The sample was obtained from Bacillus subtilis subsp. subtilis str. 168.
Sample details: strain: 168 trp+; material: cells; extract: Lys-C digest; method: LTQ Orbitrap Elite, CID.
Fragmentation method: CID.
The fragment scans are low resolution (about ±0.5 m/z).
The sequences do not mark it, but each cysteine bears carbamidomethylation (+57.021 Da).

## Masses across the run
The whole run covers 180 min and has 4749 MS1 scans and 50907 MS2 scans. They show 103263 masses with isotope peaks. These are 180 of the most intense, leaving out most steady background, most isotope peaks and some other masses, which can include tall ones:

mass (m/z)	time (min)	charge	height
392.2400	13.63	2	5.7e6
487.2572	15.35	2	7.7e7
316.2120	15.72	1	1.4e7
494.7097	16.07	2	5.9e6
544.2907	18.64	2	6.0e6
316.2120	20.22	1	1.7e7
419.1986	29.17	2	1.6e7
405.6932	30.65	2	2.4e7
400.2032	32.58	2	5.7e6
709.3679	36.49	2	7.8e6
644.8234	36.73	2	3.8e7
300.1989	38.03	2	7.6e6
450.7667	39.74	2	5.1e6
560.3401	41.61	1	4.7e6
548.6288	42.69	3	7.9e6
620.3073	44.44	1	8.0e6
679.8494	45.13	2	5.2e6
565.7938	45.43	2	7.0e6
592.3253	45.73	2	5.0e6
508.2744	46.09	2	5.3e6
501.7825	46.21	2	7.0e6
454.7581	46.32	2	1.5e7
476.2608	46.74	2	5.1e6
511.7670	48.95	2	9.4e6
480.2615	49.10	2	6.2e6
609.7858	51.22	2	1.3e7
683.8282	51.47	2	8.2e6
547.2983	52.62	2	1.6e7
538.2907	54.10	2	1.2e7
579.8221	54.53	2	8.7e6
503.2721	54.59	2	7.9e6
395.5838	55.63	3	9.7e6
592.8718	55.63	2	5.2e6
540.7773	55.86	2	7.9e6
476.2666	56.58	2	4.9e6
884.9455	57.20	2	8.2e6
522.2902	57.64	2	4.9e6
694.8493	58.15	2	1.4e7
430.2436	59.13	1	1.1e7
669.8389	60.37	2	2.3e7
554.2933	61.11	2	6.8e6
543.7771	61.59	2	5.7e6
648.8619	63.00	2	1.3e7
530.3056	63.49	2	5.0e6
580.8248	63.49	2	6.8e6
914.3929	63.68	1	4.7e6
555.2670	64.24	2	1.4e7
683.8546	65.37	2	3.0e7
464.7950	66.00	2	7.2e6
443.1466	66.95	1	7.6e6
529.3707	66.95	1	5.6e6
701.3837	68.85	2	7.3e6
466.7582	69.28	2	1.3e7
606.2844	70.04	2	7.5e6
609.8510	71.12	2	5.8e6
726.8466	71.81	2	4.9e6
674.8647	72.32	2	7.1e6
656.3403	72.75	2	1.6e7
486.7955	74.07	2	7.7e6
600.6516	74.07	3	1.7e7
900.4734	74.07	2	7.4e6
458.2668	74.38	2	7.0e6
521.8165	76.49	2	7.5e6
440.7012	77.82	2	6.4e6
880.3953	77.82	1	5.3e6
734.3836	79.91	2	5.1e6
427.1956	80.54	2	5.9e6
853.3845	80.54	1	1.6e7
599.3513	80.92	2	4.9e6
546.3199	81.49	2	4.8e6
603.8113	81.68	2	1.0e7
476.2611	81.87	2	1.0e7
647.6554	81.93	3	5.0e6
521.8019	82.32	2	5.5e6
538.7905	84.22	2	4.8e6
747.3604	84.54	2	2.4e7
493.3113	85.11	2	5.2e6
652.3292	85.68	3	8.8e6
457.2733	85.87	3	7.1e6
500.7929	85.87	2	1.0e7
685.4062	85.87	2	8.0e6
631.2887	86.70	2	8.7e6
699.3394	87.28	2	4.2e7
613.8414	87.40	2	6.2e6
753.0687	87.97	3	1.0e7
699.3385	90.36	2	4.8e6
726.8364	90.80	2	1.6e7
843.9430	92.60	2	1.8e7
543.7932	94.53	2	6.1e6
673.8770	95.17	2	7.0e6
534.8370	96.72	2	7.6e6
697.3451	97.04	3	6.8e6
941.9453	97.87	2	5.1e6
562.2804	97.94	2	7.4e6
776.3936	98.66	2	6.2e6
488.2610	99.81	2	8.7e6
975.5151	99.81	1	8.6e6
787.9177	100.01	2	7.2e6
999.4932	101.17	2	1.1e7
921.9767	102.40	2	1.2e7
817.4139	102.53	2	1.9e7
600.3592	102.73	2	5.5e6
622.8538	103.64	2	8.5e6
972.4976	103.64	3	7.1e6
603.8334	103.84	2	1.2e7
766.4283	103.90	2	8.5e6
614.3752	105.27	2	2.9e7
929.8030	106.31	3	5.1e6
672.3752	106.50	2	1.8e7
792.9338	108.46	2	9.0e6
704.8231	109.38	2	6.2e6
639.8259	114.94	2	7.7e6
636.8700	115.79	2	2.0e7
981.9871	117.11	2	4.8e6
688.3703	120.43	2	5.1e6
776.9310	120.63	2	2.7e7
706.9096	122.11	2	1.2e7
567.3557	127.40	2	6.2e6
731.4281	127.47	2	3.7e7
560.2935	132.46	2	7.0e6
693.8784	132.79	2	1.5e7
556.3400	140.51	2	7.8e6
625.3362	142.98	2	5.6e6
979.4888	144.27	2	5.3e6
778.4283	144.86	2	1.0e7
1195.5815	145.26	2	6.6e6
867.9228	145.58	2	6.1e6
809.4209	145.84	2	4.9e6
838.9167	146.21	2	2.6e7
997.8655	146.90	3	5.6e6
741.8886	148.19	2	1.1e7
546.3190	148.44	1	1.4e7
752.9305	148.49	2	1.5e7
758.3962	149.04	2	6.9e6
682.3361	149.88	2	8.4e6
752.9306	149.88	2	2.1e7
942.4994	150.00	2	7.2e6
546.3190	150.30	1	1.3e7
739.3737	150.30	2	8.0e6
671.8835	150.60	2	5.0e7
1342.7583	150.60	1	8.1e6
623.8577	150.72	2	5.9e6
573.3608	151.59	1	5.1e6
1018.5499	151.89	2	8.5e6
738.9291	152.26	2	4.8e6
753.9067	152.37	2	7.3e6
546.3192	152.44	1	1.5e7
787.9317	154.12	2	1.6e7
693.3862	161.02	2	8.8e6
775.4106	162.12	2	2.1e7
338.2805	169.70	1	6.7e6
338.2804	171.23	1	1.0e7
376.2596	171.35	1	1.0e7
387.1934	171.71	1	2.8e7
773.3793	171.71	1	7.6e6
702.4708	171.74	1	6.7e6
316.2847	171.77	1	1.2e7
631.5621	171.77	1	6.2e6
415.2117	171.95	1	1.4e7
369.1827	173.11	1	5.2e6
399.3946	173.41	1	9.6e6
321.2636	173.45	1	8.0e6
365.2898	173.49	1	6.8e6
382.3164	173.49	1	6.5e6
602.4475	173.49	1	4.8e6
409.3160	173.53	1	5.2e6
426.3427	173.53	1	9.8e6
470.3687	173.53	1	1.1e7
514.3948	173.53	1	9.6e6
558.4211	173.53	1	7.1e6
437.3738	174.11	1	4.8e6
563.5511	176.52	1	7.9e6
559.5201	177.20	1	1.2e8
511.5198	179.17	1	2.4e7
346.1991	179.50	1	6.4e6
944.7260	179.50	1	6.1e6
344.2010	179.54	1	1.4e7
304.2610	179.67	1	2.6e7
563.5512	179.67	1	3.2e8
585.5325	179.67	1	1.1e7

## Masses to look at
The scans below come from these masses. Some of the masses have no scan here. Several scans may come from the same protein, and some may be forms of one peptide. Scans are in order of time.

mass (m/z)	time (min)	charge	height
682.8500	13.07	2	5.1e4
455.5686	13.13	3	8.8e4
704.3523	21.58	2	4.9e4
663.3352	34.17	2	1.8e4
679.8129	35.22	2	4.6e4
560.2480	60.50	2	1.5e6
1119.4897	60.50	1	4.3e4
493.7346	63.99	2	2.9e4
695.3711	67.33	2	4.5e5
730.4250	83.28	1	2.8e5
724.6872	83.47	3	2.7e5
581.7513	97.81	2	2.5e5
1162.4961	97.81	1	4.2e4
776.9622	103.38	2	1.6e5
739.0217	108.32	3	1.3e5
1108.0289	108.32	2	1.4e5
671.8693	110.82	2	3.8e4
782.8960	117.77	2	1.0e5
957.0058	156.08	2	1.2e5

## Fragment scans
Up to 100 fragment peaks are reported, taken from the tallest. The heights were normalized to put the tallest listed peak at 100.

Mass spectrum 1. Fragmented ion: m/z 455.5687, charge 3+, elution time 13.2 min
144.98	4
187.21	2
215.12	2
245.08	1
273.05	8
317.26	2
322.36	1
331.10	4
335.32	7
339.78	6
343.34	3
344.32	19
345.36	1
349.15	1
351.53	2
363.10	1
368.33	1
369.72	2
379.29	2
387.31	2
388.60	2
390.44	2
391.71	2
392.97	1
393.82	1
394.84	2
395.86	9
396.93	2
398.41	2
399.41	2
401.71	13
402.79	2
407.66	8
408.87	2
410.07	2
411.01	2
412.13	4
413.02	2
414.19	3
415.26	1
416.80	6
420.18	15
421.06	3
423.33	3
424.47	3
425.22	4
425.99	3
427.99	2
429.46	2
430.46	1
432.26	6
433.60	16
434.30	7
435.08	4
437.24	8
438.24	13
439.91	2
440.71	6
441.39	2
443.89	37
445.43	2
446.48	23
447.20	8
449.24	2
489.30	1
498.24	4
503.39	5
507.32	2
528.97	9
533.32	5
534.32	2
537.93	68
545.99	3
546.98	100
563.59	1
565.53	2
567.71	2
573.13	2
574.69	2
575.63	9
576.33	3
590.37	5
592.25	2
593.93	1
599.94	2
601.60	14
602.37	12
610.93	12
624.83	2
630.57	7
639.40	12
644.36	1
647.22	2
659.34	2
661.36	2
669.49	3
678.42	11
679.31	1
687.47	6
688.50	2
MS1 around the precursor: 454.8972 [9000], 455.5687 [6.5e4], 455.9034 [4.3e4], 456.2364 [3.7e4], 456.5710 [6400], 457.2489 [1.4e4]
Possible identities:
#1 SGQPHGNPGTATLK (confidence 0.99)
From: Putative dipeptidase YkvY (ykvY, O31689)
Labelled peaks:
mz,ion
144.98,b2
273.05,b3
344.32,y7^2
401.71,y8^2 or y12-H2O^3
432.26,y4
533.32,y5
534.32,y5 M+1
537.93,y11-H2O^2
546.98,y11^2
590.37,y6
610.93,y12^2
639.40,y13^2
678.42,b7
679.31,b7 M+1
687.47,y7
688.50,y7 M+1

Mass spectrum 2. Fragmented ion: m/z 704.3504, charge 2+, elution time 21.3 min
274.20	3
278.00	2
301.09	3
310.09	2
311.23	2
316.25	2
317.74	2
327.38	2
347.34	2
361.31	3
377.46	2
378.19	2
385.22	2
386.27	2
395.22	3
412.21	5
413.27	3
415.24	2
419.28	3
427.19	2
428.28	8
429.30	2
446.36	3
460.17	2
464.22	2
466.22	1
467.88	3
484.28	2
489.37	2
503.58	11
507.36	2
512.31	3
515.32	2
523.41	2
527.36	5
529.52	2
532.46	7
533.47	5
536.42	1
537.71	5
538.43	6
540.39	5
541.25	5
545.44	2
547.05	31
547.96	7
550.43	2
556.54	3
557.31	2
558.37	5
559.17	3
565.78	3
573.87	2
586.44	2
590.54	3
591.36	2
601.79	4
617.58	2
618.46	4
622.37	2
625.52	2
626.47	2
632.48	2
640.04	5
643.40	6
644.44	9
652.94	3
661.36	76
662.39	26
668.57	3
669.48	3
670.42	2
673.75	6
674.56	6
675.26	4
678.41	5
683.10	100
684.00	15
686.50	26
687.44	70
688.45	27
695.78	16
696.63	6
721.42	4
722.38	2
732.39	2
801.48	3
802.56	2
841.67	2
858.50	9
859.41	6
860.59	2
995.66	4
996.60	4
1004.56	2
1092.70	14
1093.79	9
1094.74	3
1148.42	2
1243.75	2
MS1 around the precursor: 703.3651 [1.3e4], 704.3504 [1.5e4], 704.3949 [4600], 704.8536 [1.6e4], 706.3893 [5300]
Relative to scan 1, the neutral mass is about 43.00 Da heavier. The peaks in common include scan 1's y7 and y11^2. Moved by the same mass: scan 1's b7 to 721.42.
Possible identities:
#1 [Carbamyl]-SGQPHGNPGTATLK (confidence 0.70)
From: Putative dipeptidase YkvY (ykvY, O31689), if the peptide is right
Labelled peaks:
mz,ion
361.31,y3
385.22,a4
395.22,b4-H2O
547.05,y11^2
550.43,b5
687.44,y7
688.45,y7 M+1
721.42,b7
722.38,b7 M+1
858.50,y9
859.41,y9 M+1
995.66,y10
1092.70,y11
1093.79,y11 M+1

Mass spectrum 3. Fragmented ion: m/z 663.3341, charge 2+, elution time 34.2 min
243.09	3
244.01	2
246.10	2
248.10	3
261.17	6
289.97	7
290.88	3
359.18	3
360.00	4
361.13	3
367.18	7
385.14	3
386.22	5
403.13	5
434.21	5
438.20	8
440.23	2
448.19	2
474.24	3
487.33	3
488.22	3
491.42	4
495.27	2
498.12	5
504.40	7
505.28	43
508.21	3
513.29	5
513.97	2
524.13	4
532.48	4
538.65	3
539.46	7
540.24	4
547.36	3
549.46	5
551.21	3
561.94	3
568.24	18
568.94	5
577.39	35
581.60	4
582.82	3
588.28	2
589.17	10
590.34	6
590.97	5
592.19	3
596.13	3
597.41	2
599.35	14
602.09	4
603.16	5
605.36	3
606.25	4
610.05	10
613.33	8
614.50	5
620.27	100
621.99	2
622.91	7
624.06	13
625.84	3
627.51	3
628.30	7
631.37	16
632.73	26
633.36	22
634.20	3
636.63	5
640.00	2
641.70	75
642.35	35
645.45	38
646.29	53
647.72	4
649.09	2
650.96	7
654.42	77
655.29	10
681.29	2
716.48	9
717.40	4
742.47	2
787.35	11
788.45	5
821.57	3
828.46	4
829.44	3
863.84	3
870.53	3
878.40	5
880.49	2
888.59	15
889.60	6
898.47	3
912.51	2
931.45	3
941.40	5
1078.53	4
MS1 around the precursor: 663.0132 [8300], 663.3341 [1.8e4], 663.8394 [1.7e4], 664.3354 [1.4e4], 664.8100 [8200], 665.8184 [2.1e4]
Possible identities:
#1 [Carbamyl]-EAGHTAAFIHTK (confidence 0.80)
From: Putative dipeptidase YkvY (ykvY, O31689), if the peptide is right
Labelled peaks:
mz,ion
438.20,b4
577.39,y11^2
645.45,y5
654.42,precursor-H2O^2
681.29,b7
716.48,y6
717.40,y6 M+1
787.35,y7
788.45,y7 M+1
828.46,b8
870.53,y8-H2O
888.59,y8
889.60,y8 M+1
1078.53,b10

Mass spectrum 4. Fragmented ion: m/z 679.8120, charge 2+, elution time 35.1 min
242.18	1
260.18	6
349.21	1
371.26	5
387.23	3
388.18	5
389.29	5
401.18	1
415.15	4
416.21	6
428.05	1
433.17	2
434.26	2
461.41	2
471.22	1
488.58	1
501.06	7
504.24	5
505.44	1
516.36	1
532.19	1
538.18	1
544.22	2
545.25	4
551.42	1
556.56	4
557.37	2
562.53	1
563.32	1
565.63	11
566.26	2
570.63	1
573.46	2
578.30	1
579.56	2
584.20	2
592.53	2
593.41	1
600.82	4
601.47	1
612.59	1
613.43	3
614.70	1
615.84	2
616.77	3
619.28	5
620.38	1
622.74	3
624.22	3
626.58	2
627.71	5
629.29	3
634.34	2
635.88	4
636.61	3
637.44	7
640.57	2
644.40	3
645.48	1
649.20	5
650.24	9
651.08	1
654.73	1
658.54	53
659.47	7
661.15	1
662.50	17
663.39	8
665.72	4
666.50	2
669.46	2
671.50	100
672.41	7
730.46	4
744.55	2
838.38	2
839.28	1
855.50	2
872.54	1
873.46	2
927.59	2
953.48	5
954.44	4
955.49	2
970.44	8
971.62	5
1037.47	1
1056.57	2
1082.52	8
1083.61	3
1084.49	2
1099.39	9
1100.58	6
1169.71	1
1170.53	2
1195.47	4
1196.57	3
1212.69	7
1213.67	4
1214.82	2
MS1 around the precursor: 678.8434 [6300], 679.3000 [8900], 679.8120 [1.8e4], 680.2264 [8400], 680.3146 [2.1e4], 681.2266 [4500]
Possible identities:
#1 [Carbamyl]-ADENRPEDEIK (confidence 0.90)
From: Fructose-1,6-bisphosphatase class 3 (fbp, Q45597)
Labelled peaks:
mz,ion
260.18,y2
371.26,y3-H2O
504.24,y4
505.44,y4 M+1
565.63,y9^2
622.74,y10^2
629.29,b5
730.46,y6
970.44,b8
971.62,b8 M+1
1099.39,b9
1100.58,b9 M+1
1195.47,b10-NH3
1196.57,b10-NH3 M+1

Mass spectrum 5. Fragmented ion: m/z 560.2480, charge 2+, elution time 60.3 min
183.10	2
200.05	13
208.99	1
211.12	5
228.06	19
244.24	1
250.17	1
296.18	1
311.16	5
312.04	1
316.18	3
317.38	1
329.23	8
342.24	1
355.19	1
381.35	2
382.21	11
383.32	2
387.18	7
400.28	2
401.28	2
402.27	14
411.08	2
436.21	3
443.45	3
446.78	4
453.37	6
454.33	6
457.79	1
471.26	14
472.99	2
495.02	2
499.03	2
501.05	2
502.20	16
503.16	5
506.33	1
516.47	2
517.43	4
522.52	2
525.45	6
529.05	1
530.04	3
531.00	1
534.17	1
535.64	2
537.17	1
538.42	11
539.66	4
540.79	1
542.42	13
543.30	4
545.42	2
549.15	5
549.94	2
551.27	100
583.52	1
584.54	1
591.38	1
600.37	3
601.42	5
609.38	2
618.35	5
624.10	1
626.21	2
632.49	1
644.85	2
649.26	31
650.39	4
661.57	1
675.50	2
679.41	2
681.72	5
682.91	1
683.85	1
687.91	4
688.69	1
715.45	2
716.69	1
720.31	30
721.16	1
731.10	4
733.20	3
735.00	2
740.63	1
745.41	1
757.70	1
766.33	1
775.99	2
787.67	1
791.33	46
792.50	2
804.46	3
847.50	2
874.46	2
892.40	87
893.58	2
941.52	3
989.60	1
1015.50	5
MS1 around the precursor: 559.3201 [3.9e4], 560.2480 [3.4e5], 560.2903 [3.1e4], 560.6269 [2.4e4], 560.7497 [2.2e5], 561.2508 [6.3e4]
Possible identities:
#1 NLTAAFDAHC (confidence 0.99)
From: Bacilliredoxin BrxA (brxA, P54170)
Labelled peaks:
mz,ion
200.05,a2
211.12,b2-NH3
228.06,b2
311.16,b3-H2O
316.18,y2
329.23,b3
382.21,b4-H2O
387.18,y3
400.28,b4
446.78,y8^2
453.37,b5-H2O
471.26,b5
502.20,y4
503.16,y4 M+1
551.27,precursor-H2O^2
600.37,b6-H2O
601.42,b6-NH3
618.35,b6
649.26,y5
650.39,y5 M+1
720.31,y6
721.16,y6 M+1
791.33,y7
792.50,y7 M+1
804.46,b8
874.46,y8-H2O
892.40,y8
893.58,y8 M+1
941.52,b9

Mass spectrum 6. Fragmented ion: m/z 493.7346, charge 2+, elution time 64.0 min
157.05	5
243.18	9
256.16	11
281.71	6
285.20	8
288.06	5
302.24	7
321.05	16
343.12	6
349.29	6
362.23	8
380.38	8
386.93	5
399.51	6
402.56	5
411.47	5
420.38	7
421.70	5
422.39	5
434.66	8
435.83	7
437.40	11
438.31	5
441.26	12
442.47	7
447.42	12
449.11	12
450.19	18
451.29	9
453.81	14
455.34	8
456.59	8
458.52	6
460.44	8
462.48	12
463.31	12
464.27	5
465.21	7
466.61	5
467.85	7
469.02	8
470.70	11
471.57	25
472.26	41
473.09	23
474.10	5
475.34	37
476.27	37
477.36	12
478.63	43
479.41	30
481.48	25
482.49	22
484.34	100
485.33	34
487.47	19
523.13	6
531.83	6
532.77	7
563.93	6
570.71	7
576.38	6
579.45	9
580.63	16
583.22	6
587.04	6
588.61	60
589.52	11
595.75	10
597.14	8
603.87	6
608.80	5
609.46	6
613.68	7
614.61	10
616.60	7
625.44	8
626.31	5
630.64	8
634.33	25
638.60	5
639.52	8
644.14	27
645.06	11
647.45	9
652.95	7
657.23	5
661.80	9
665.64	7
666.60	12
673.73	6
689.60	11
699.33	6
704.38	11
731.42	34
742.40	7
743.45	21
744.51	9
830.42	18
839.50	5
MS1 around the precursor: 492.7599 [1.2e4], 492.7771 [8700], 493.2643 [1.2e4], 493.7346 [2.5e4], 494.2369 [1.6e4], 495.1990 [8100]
Possible identities:
#1 [Carbamyl]-LVSYCSSK (confidence 0.90)
From: Fructose-1,6-bisphosphatase class 3 (fbp, Q45597)
Labelled peaks:
mz,ion
157.05,b1
256.16,b2
321.05,y3
343.12,b3
484.34,precursor-H2O^2
644.14,y5
645.06,y5 M+1
731.42,y6
830.42,y7

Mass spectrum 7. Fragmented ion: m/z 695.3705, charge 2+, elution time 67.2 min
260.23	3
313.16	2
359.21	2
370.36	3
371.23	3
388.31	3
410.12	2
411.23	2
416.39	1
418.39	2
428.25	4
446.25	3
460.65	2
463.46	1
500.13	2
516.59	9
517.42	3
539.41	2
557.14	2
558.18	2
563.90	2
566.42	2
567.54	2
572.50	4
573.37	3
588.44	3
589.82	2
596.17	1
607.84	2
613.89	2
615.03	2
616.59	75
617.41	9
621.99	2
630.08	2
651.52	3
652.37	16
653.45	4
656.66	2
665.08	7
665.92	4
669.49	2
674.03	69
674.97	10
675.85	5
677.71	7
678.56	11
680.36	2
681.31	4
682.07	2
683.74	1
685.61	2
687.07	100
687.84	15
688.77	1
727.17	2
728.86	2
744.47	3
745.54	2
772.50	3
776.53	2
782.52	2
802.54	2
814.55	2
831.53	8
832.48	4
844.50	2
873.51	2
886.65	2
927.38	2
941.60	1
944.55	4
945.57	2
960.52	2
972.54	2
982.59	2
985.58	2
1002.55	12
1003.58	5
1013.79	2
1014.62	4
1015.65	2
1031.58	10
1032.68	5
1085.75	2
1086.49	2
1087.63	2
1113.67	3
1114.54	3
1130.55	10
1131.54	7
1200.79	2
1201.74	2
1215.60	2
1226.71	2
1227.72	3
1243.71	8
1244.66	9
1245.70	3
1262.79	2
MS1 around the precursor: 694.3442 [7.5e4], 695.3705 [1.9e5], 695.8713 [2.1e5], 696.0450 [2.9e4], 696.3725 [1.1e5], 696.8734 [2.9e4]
Possible identities:
#1 [Carbamyl]-DSISLSRAEQLK (confidence 0.90)
From: Putative dipeptidase YkvY (ykvY, O31689)
Labelled peaks:
mz,ion
260.23,y2
359.21,b3
370.36,y3-H2O
371.23,y3-NH3
388.31,y3
428.25,b4-H2O
446.25,b4
516.59,y9^2
588.44,y5
616.59,y11^2
744.47,y6
802.54,b7
814.55,y7-NH3
831.53,y7
832.48,y7 M+1
873.51,b8
944.55,y8
945.57,y8 M+1
1002.55,b9
1003.58,b9 M+1
1014.62,y9-NH3
1015.65,y9-NH3 M+1
1031.58,y9
1032.68,y9 M+1
1130.55,b10
1131.54,b10 M+1
1226.71,b11-NH3
1243.71,b11

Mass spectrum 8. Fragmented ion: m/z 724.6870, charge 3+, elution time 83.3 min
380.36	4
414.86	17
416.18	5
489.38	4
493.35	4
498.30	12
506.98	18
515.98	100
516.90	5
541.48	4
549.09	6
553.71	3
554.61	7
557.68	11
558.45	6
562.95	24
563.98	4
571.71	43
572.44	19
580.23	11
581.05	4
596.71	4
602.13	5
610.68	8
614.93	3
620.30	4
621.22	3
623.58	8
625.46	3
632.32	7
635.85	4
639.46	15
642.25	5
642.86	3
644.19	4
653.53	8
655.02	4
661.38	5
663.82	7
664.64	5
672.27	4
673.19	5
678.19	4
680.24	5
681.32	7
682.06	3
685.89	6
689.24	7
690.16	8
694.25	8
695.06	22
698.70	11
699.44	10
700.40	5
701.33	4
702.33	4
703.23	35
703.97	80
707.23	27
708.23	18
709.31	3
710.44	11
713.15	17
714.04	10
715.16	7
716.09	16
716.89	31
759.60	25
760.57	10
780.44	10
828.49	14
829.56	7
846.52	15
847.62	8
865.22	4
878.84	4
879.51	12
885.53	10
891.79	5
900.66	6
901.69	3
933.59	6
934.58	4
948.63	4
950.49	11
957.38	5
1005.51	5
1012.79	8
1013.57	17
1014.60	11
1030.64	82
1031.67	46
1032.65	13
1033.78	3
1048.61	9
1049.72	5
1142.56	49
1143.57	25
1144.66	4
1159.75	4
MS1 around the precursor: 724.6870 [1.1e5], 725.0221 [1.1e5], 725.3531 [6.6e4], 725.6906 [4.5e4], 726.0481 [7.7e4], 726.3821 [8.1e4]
Possible identities:
#1 MREYFTGQEPSSPSMALLK (confidence 0.99)
From: Bacilliredoxin BrxA (brxA, P54170)
Labelled peaks:
mz,ion
414.86,b6^2
515.98,y10^2
562.95,b9-H2O^2
571.71,b9^2
580.23,b4 or y11^2
699.44,a5
710.44,b5-NH3
759.60,y7
760.57,y7 M+1
828.49,b6
846.52,y8
847.62,y8 M+1
885.53,b7
933.59,y9
934.58,y9 M+1
1013.57,b8 or b18^2
1030.64,y10
1031.67,y10 M+1
1142.56,b9
1143.57,b9 M+1
1159.75,y11

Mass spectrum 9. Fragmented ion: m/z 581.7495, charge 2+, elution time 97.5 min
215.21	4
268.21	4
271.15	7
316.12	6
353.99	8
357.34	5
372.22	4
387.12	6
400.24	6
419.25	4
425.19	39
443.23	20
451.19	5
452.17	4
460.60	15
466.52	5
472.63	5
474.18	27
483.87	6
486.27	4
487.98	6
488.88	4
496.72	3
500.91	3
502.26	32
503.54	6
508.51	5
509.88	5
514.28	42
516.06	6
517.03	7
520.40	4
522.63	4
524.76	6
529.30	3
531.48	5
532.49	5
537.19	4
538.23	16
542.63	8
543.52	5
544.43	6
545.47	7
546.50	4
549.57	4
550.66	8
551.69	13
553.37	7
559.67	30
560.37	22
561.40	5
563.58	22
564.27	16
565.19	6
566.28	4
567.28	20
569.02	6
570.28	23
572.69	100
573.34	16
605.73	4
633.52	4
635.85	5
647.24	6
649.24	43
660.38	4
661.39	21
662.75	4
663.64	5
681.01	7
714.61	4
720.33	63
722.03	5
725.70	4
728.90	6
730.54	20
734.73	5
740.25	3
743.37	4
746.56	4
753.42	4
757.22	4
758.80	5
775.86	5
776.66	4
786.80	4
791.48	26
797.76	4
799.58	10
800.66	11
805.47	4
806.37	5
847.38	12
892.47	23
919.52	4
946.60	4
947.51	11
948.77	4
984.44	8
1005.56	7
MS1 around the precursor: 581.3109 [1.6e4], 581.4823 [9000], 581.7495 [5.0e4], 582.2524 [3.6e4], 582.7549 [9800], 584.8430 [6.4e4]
Compared with scan 5, this peptide measures about 43.00 Da heavier. Shared peaks include that scan's y2, y3, y4, y5, y6, y7 and y8. Moved by the same mass: scan 5's b2 to 271.15, b3 to 372.22, b4 to 443.23, b5 to 514.28, b6 to 661.39.
Possible identities:
#1 [Carbamyl]-NLTAAFDAHC (confidence 0.90)
From: Bacilliredoxin BrxA (brxA, P54170)
Labelled peaks:
mz,ion
271.15,b2
316.12,y2
372.22,b3
387.12,y3
425.19,b4-H2O
443.23,b4
502.26,y4
514.28,b5
572.69,precursor-H2O^2
649.24,y5
661.39,b6
720.33,y6
791.48,y7
847.38,b8
892.47,y8
984.44,b9
1005.56,y9

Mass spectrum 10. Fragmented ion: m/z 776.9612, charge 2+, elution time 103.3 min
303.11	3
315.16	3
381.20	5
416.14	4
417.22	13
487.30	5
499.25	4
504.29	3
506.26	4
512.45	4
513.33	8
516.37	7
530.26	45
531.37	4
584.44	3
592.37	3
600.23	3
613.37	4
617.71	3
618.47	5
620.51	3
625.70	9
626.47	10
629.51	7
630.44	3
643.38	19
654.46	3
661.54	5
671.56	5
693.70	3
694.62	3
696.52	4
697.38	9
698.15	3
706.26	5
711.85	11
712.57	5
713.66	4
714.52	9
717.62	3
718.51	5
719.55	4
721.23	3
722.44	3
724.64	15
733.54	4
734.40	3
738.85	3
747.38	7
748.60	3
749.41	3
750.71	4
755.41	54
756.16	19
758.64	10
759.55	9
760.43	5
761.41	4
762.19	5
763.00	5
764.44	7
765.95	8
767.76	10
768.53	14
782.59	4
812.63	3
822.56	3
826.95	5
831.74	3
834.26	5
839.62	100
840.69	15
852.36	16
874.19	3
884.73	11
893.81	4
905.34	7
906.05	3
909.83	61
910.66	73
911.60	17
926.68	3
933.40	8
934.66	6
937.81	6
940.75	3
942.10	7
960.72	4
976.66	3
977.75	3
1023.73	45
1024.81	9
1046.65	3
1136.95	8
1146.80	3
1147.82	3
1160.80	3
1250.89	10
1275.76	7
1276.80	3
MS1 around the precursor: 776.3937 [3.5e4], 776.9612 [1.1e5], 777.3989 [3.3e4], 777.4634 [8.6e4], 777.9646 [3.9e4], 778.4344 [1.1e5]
Possible identities:
#1 [Carbamyl]-STANLLAPIIVNRK (confidence 0.85)
From: Flagellar assembly factor FliW (fliW, P96503)
Labelled peaks:
mz,ion
303.11,b3
417.22,b4
513.33,b5-NH3
516.37,y4
530.26,b5
531.37,b5 M+1
629.51,y5
630.44,y5 M+1
643.38,b6
696.52,b7-H2O
697.38,b7-NH3
714.52,b7
724.64,y6-H2O
822.56,y7-NH3
839.62,y7
840.69,y7 M+1
910.66,y8
911.60,y8 M+1
1023.73,y9
1024.81,y9 M+1
1250.89,y11

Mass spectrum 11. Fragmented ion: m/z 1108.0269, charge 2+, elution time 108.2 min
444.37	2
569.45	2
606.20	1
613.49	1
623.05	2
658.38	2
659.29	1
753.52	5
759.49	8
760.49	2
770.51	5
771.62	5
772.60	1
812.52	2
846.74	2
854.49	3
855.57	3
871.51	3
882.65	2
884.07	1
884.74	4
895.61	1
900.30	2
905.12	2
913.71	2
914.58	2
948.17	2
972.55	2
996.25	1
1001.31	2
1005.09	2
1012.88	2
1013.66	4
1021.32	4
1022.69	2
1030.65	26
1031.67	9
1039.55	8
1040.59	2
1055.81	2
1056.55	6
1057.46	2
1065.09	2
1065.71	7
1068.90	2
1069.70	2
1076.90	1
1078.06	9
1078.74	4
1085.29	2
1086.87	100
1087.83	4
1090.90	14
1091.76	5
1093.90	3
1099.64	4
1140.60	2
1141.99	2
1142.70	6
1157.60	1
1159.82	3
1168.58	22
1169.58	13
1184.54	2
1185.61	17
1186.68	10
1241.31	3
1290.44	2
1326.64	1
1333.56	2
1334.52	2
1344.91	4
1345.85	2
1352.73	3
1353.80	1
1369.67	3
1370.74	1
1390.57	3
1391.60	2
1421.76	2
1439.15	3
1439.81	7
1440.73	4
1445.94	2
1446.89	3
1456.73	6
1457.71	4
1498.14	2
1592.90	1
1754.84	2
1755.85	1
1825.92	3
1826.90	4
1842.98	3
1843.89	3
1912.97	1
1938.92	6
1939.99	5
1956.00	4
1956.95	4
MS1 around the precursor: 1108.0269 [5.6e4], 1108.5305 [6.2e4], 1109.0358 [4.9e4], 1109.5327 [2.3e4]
Relative to scan 8, this peptide measures about 43.00 Da heavier. Recurring here: that scan's y7, y10 and y11. Shifted by that mass: that scan's b6 to 871.51, b9 to 1185.61.
Possible identities:
#1 [Carbamyl]-MREYFTGQEPSSPSMALLK (confidence 0.90)
From: Bacilliredoxin BrxA (brxA, P54170)
Labelled peaks:
mz,ion
444.37,y4
753.52,b5-NH3
759.49,y7
760.49,y7 M+1
770.51,b5
854.49,b6-NH3
871.51,b6
1013.66,y10-NH3
1030.65,y10
1031.67,y10 M+1
1039.55,b8-NH3
1040.59,b8-NH3 M+1
1056.55,b8
1057.46,b8 M+1
1142.70,y11-NH3
1159.82,y11
1168.58,b9-NH3
1169.58,b9-NH3 M+1
1185.61,b9
1186.68,b9 M+1
1344.91,y13
1345.85,y13 M+1
1352.73,b11-NH3
1353.80,b11-NH3 M+1
1369.67,b11
1370.74,b11 M+1
1439.81,b12-NH3
1440.73,b12-NH3 M+1
1445.94,y14
1456.73,b12
1457.71,b12 M+1
1754.84,b15-NH3
1755.85,b15-NH3 M+1
1825.92,b16-NH3
1826.90,b16-NH3 M+1
1842.98,b16
1843.89,b16 M+1
1938.92,b17-NH3
1939.99,b17-NH3 M+1
1956.00,b17
1956.95,b17 M+1

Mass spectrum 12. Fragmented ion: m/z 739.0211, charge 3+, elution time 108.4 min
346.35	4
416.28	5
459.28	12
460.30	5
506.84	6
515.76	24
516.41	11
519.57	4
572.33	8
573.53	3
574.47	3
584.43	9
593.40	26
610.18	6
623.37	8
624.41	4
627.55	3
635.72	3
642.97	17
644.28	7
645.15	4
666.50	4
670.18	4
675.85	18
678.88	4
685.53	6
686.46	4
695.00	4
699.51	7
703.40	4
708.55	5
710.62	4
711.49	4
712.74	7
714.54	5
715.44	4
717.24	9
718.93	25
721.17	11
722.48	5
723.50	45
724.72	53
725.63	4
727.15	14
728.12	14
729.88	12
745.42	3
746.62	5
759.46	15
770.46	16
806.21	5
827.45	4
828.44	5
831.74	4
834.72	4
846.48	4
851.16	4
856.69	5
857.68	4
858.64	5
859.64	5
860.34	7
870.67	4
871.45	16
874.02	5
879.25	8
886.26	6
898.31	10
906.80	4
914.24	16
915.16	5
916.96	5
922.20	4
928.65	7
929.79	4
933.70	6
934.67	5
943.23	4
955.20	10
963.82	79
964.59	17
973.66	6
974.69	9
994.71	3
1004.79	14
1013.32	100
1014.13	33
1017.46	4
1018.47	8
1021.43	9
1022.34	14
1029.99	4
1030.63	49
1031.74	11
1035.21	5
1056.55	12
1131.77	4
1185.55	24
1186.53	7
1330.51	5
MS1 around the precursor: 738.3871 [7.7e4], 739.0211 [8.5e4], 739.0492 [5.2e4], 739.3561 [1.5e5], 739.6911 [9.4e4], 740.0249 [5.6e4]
The same neutral mass as scan 11, in a different charge state and at about the same time. Shared peaks include that scan's b5, b6, b8, b9, y7 and y10.
Possible identities:
#1 [Carbamyl]-MREYFTGQEPSSPSMALLK (confidence 0.80)
From: Bacilliredoxin BrxA (brxA, P54170), if the peptide is right
Labelled peaks:
mz,ion
515.76,y10^2
584.43,b9-H2O^2
593.40,b9^2
623.37,b4
624.41,b4 M+1
723.50,y14^2
759.46,y7
770.46,b5
846.48,y8
871.45,b6
1021.43,y18^2
1030.63,y10
1031.74,y10 M+1
1056.55,b8
1185.55,b9
1186.53,b9 M+1

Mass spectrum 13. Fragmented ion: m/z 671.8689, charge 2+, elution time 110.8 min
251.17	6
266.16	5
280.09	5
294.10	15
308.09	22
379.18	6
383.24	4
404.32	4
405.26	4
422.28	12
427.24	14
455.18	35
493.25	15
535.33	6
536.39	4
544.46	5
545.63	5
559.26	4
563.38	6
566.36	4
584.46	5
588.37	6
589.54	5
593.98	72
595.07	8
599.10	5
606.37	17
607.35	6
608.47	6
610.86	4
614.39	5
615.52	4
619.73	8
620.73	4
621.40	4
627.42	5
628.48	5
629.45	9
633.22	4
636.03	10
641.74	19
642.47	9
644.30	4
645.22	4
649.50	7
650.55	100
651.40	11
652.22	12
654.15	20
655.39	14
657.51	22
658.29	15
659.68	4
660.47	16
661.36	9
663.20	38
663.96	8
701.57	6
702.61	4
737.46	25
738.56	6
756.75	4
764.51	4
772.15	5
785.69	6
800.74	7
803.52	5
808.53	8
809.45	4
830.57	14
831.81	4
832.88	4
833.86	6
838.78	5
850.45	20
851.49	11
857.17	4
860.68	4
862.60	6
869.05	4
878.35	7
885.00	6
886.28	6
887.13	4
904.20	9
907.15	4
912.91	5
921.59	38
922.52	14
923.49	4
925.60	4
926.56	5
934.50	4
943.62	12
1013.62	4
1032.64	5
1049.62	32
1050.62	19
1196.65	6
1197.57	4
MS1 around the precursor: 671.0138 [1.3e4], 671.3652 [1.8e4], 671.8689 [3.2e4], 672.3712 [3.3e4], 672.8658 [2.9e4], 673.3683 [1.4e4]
Possible identities: no peptide assigned

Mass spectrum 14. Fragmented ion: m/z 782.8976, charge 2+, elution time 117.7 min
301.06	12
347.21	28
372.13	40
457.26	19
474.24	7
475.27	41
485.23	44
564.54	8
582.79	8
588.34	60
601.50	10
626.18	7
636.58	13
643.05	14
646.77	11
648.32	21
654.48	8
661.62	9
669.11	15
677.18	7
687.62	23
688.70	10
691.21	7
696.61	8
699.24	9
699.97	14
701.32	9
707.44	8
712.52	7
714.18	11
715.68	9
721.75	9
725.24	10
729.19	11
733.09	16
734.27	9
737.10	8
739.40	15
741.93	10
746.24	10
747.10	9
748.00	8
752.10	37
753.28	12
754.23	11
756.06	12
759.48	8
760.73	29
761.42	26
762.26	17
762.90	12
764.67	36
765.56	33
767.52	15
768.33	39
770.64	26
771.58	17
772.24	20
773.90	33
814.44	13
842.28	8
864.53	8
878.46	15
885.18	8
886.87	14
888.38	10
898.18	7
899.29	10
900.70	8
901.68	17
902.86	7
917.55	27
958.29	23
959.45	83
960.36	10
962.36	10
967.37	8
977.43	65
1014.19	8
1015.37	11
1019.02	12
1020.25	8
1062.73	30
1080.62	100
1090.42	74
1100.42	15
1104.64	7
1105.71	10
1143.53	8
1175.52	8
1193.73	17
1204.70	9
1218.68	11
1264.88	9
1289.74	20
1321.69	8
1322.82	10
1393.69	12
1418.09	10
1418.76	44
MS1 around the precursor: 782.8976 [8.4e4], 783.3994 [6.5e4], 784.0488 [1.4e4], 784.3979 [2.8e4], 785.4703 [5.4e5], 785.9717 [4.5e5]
Possible identities:
#1 [Carbamyl]-QEAIYETVLQAEK (confidence 0.90)
From: Putative dipeptidase YkvY (ykvY, O31689)
Labelled peaks:
mz,ion
301.06,b2
347.21,y3
372.13,b3
457.26,a4 or y4-H2O
475.27,y4
485.23,b4
588.34,y5
648.32,b5
759.48,b6-H2O
773.90,precursor-H2O^2
878.46,b7
917.55,y8
959.45,b8-H2O
960.36,b8-H2O M+1
977.43,b8
1080.62,y9
1090.42,b9
1175.52,y10-H2O
1193.73,y10
1218.68,b10
1289.74,b11
1393.69,y12
1418.76,b12

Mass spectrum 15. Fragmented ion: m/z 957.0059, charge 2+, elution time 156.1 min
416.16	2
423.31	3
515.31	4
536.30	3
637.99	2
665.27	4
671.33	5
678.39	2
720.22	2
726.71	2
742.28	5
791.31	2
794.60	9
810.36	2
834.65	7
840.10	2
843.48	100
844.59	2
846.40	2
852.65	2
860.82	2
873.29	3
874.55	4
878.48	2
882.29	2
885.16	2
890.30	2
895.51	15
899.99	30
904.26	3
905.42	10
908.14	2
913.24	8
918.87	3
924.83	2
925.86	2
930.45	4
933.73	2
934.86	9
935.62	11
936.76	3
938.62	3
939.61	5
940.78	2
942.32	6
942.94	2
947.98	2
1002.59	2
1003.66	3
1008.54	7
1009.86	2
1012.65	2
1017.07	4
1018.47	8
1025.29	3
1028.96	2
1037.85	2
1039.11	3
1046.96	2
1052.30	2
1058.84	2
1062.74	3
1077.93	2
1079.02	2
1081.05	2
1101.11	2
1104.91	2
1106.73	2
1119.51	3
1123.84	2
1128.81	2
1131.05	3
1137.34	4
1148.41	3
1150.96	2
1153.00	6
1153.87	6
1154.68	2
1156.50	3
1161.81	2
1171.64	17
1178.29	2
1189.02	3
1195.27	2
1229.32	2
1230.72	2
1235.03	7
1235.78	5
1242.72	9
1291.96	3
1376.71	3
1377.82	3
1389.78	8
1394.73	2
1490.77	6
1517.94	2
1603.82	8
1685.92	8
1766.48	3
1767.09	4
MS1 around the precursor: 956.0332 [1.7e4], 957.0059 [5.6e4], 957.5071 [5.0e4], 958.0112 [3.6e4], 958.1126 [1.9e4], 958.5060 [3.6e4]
Possible identities:
#1 [Carbamyl]-ALPAQFAYITEELLYK (confidence 0.90)
From: Fructose-1,6-bisphosphatase class 3 (fbp, Q45597)
Labelled peaks:
mz,ion
423.31,y3
536.30,y4
665.27,y5
671.33,b6
794.60,y6
843.48,y14^2
895.51,y7
899.99,y15^2
905.42,b8
947.98,precursor-H2O^2
1008.54,y8
1018.47,b9
1119.51,b10
1171.64,y9
1242.72,y10
1389.78,y11
1490.77,b13
1517.94,y12
1603.82,b14
1685.92,y14

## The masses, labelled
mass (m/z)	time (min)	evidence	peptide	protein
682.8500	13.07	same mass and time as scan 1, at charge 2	SGQPHGNPGTATLK	ykvY
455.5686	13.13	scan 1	SGQPHGNPGTATLK	ykvY
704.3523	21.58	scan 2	[Carbamyl]-SGQPHGNPGTATLK (uncertain)	ykvY, if the peptide is right
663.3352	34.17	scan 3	[Carbamyl]-EAGHTAAFIHTK (uncertain)	ykvY, if the peptide is right
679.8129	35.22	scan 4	[Carbamyl]-ADENRPEDEIK	fbp
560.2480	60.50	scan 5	NLTAAFDAHC	brxA
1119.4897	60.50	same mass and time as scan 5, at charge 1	NLTAAFDAHC	brxA
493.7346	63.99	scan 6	[Carbamyl]-LVSYCSSK	fbp
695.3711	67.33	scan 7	[Carbamyl]-DSISLSRAEQLK	ykvY
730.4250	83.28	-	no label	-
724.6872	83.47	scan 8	MREYFTGQEPSSPSMALLK	brxA
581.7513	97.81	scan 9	[Carbamyl]-NLTAAFDAHC	brxA
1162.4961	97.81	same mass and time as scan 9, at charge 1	[Carbamyl]-NLTAAFDAHC	brxA
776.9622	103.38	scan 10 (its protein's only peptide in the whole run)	[Carbamyl]-STANLLAPIIVNRK	fliW (rests on one peptide)
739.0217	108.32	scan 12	[Carbamyl]-MREYFTGQEPSSPSMALLK (uncertain)	brxA, if the peptide is right
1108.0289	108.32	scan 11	[Carbamyl]-MREYFTGQEPSSPSMALLK	brxA
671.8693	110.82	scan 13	no label	-
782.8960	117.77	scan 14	[Carbamyl]-QEAIYETVLQAEK	ykvY
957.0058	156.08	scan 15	[Carbamyl]-ALPAQFAYITEELLYK	fbp

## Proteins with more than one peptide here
- Scans 1, 7 and 14: 3 peptides of Putative dipeptidase YkvY (ykvY, O31689). These scans cover residues 105-116, 201-214 and 247-259 of its 363 residues. Scans 2 and 3 may belong here too.
- Scans 4, 6 and 15: 3 peptides of Fructose-1,6-bisphosphatase class 3 (fbp, Q45597). These scans cover residues 119-126, 135-150 and 286-296 of its 641 residues.
- Scans 5, 8, 9 and 11: 2 peptides of Bacilliredoxin BrxA (brxA, P54170). These scans cover residues 93-111 and 135-144 of its 144 residues. Scan 12 may belong here too.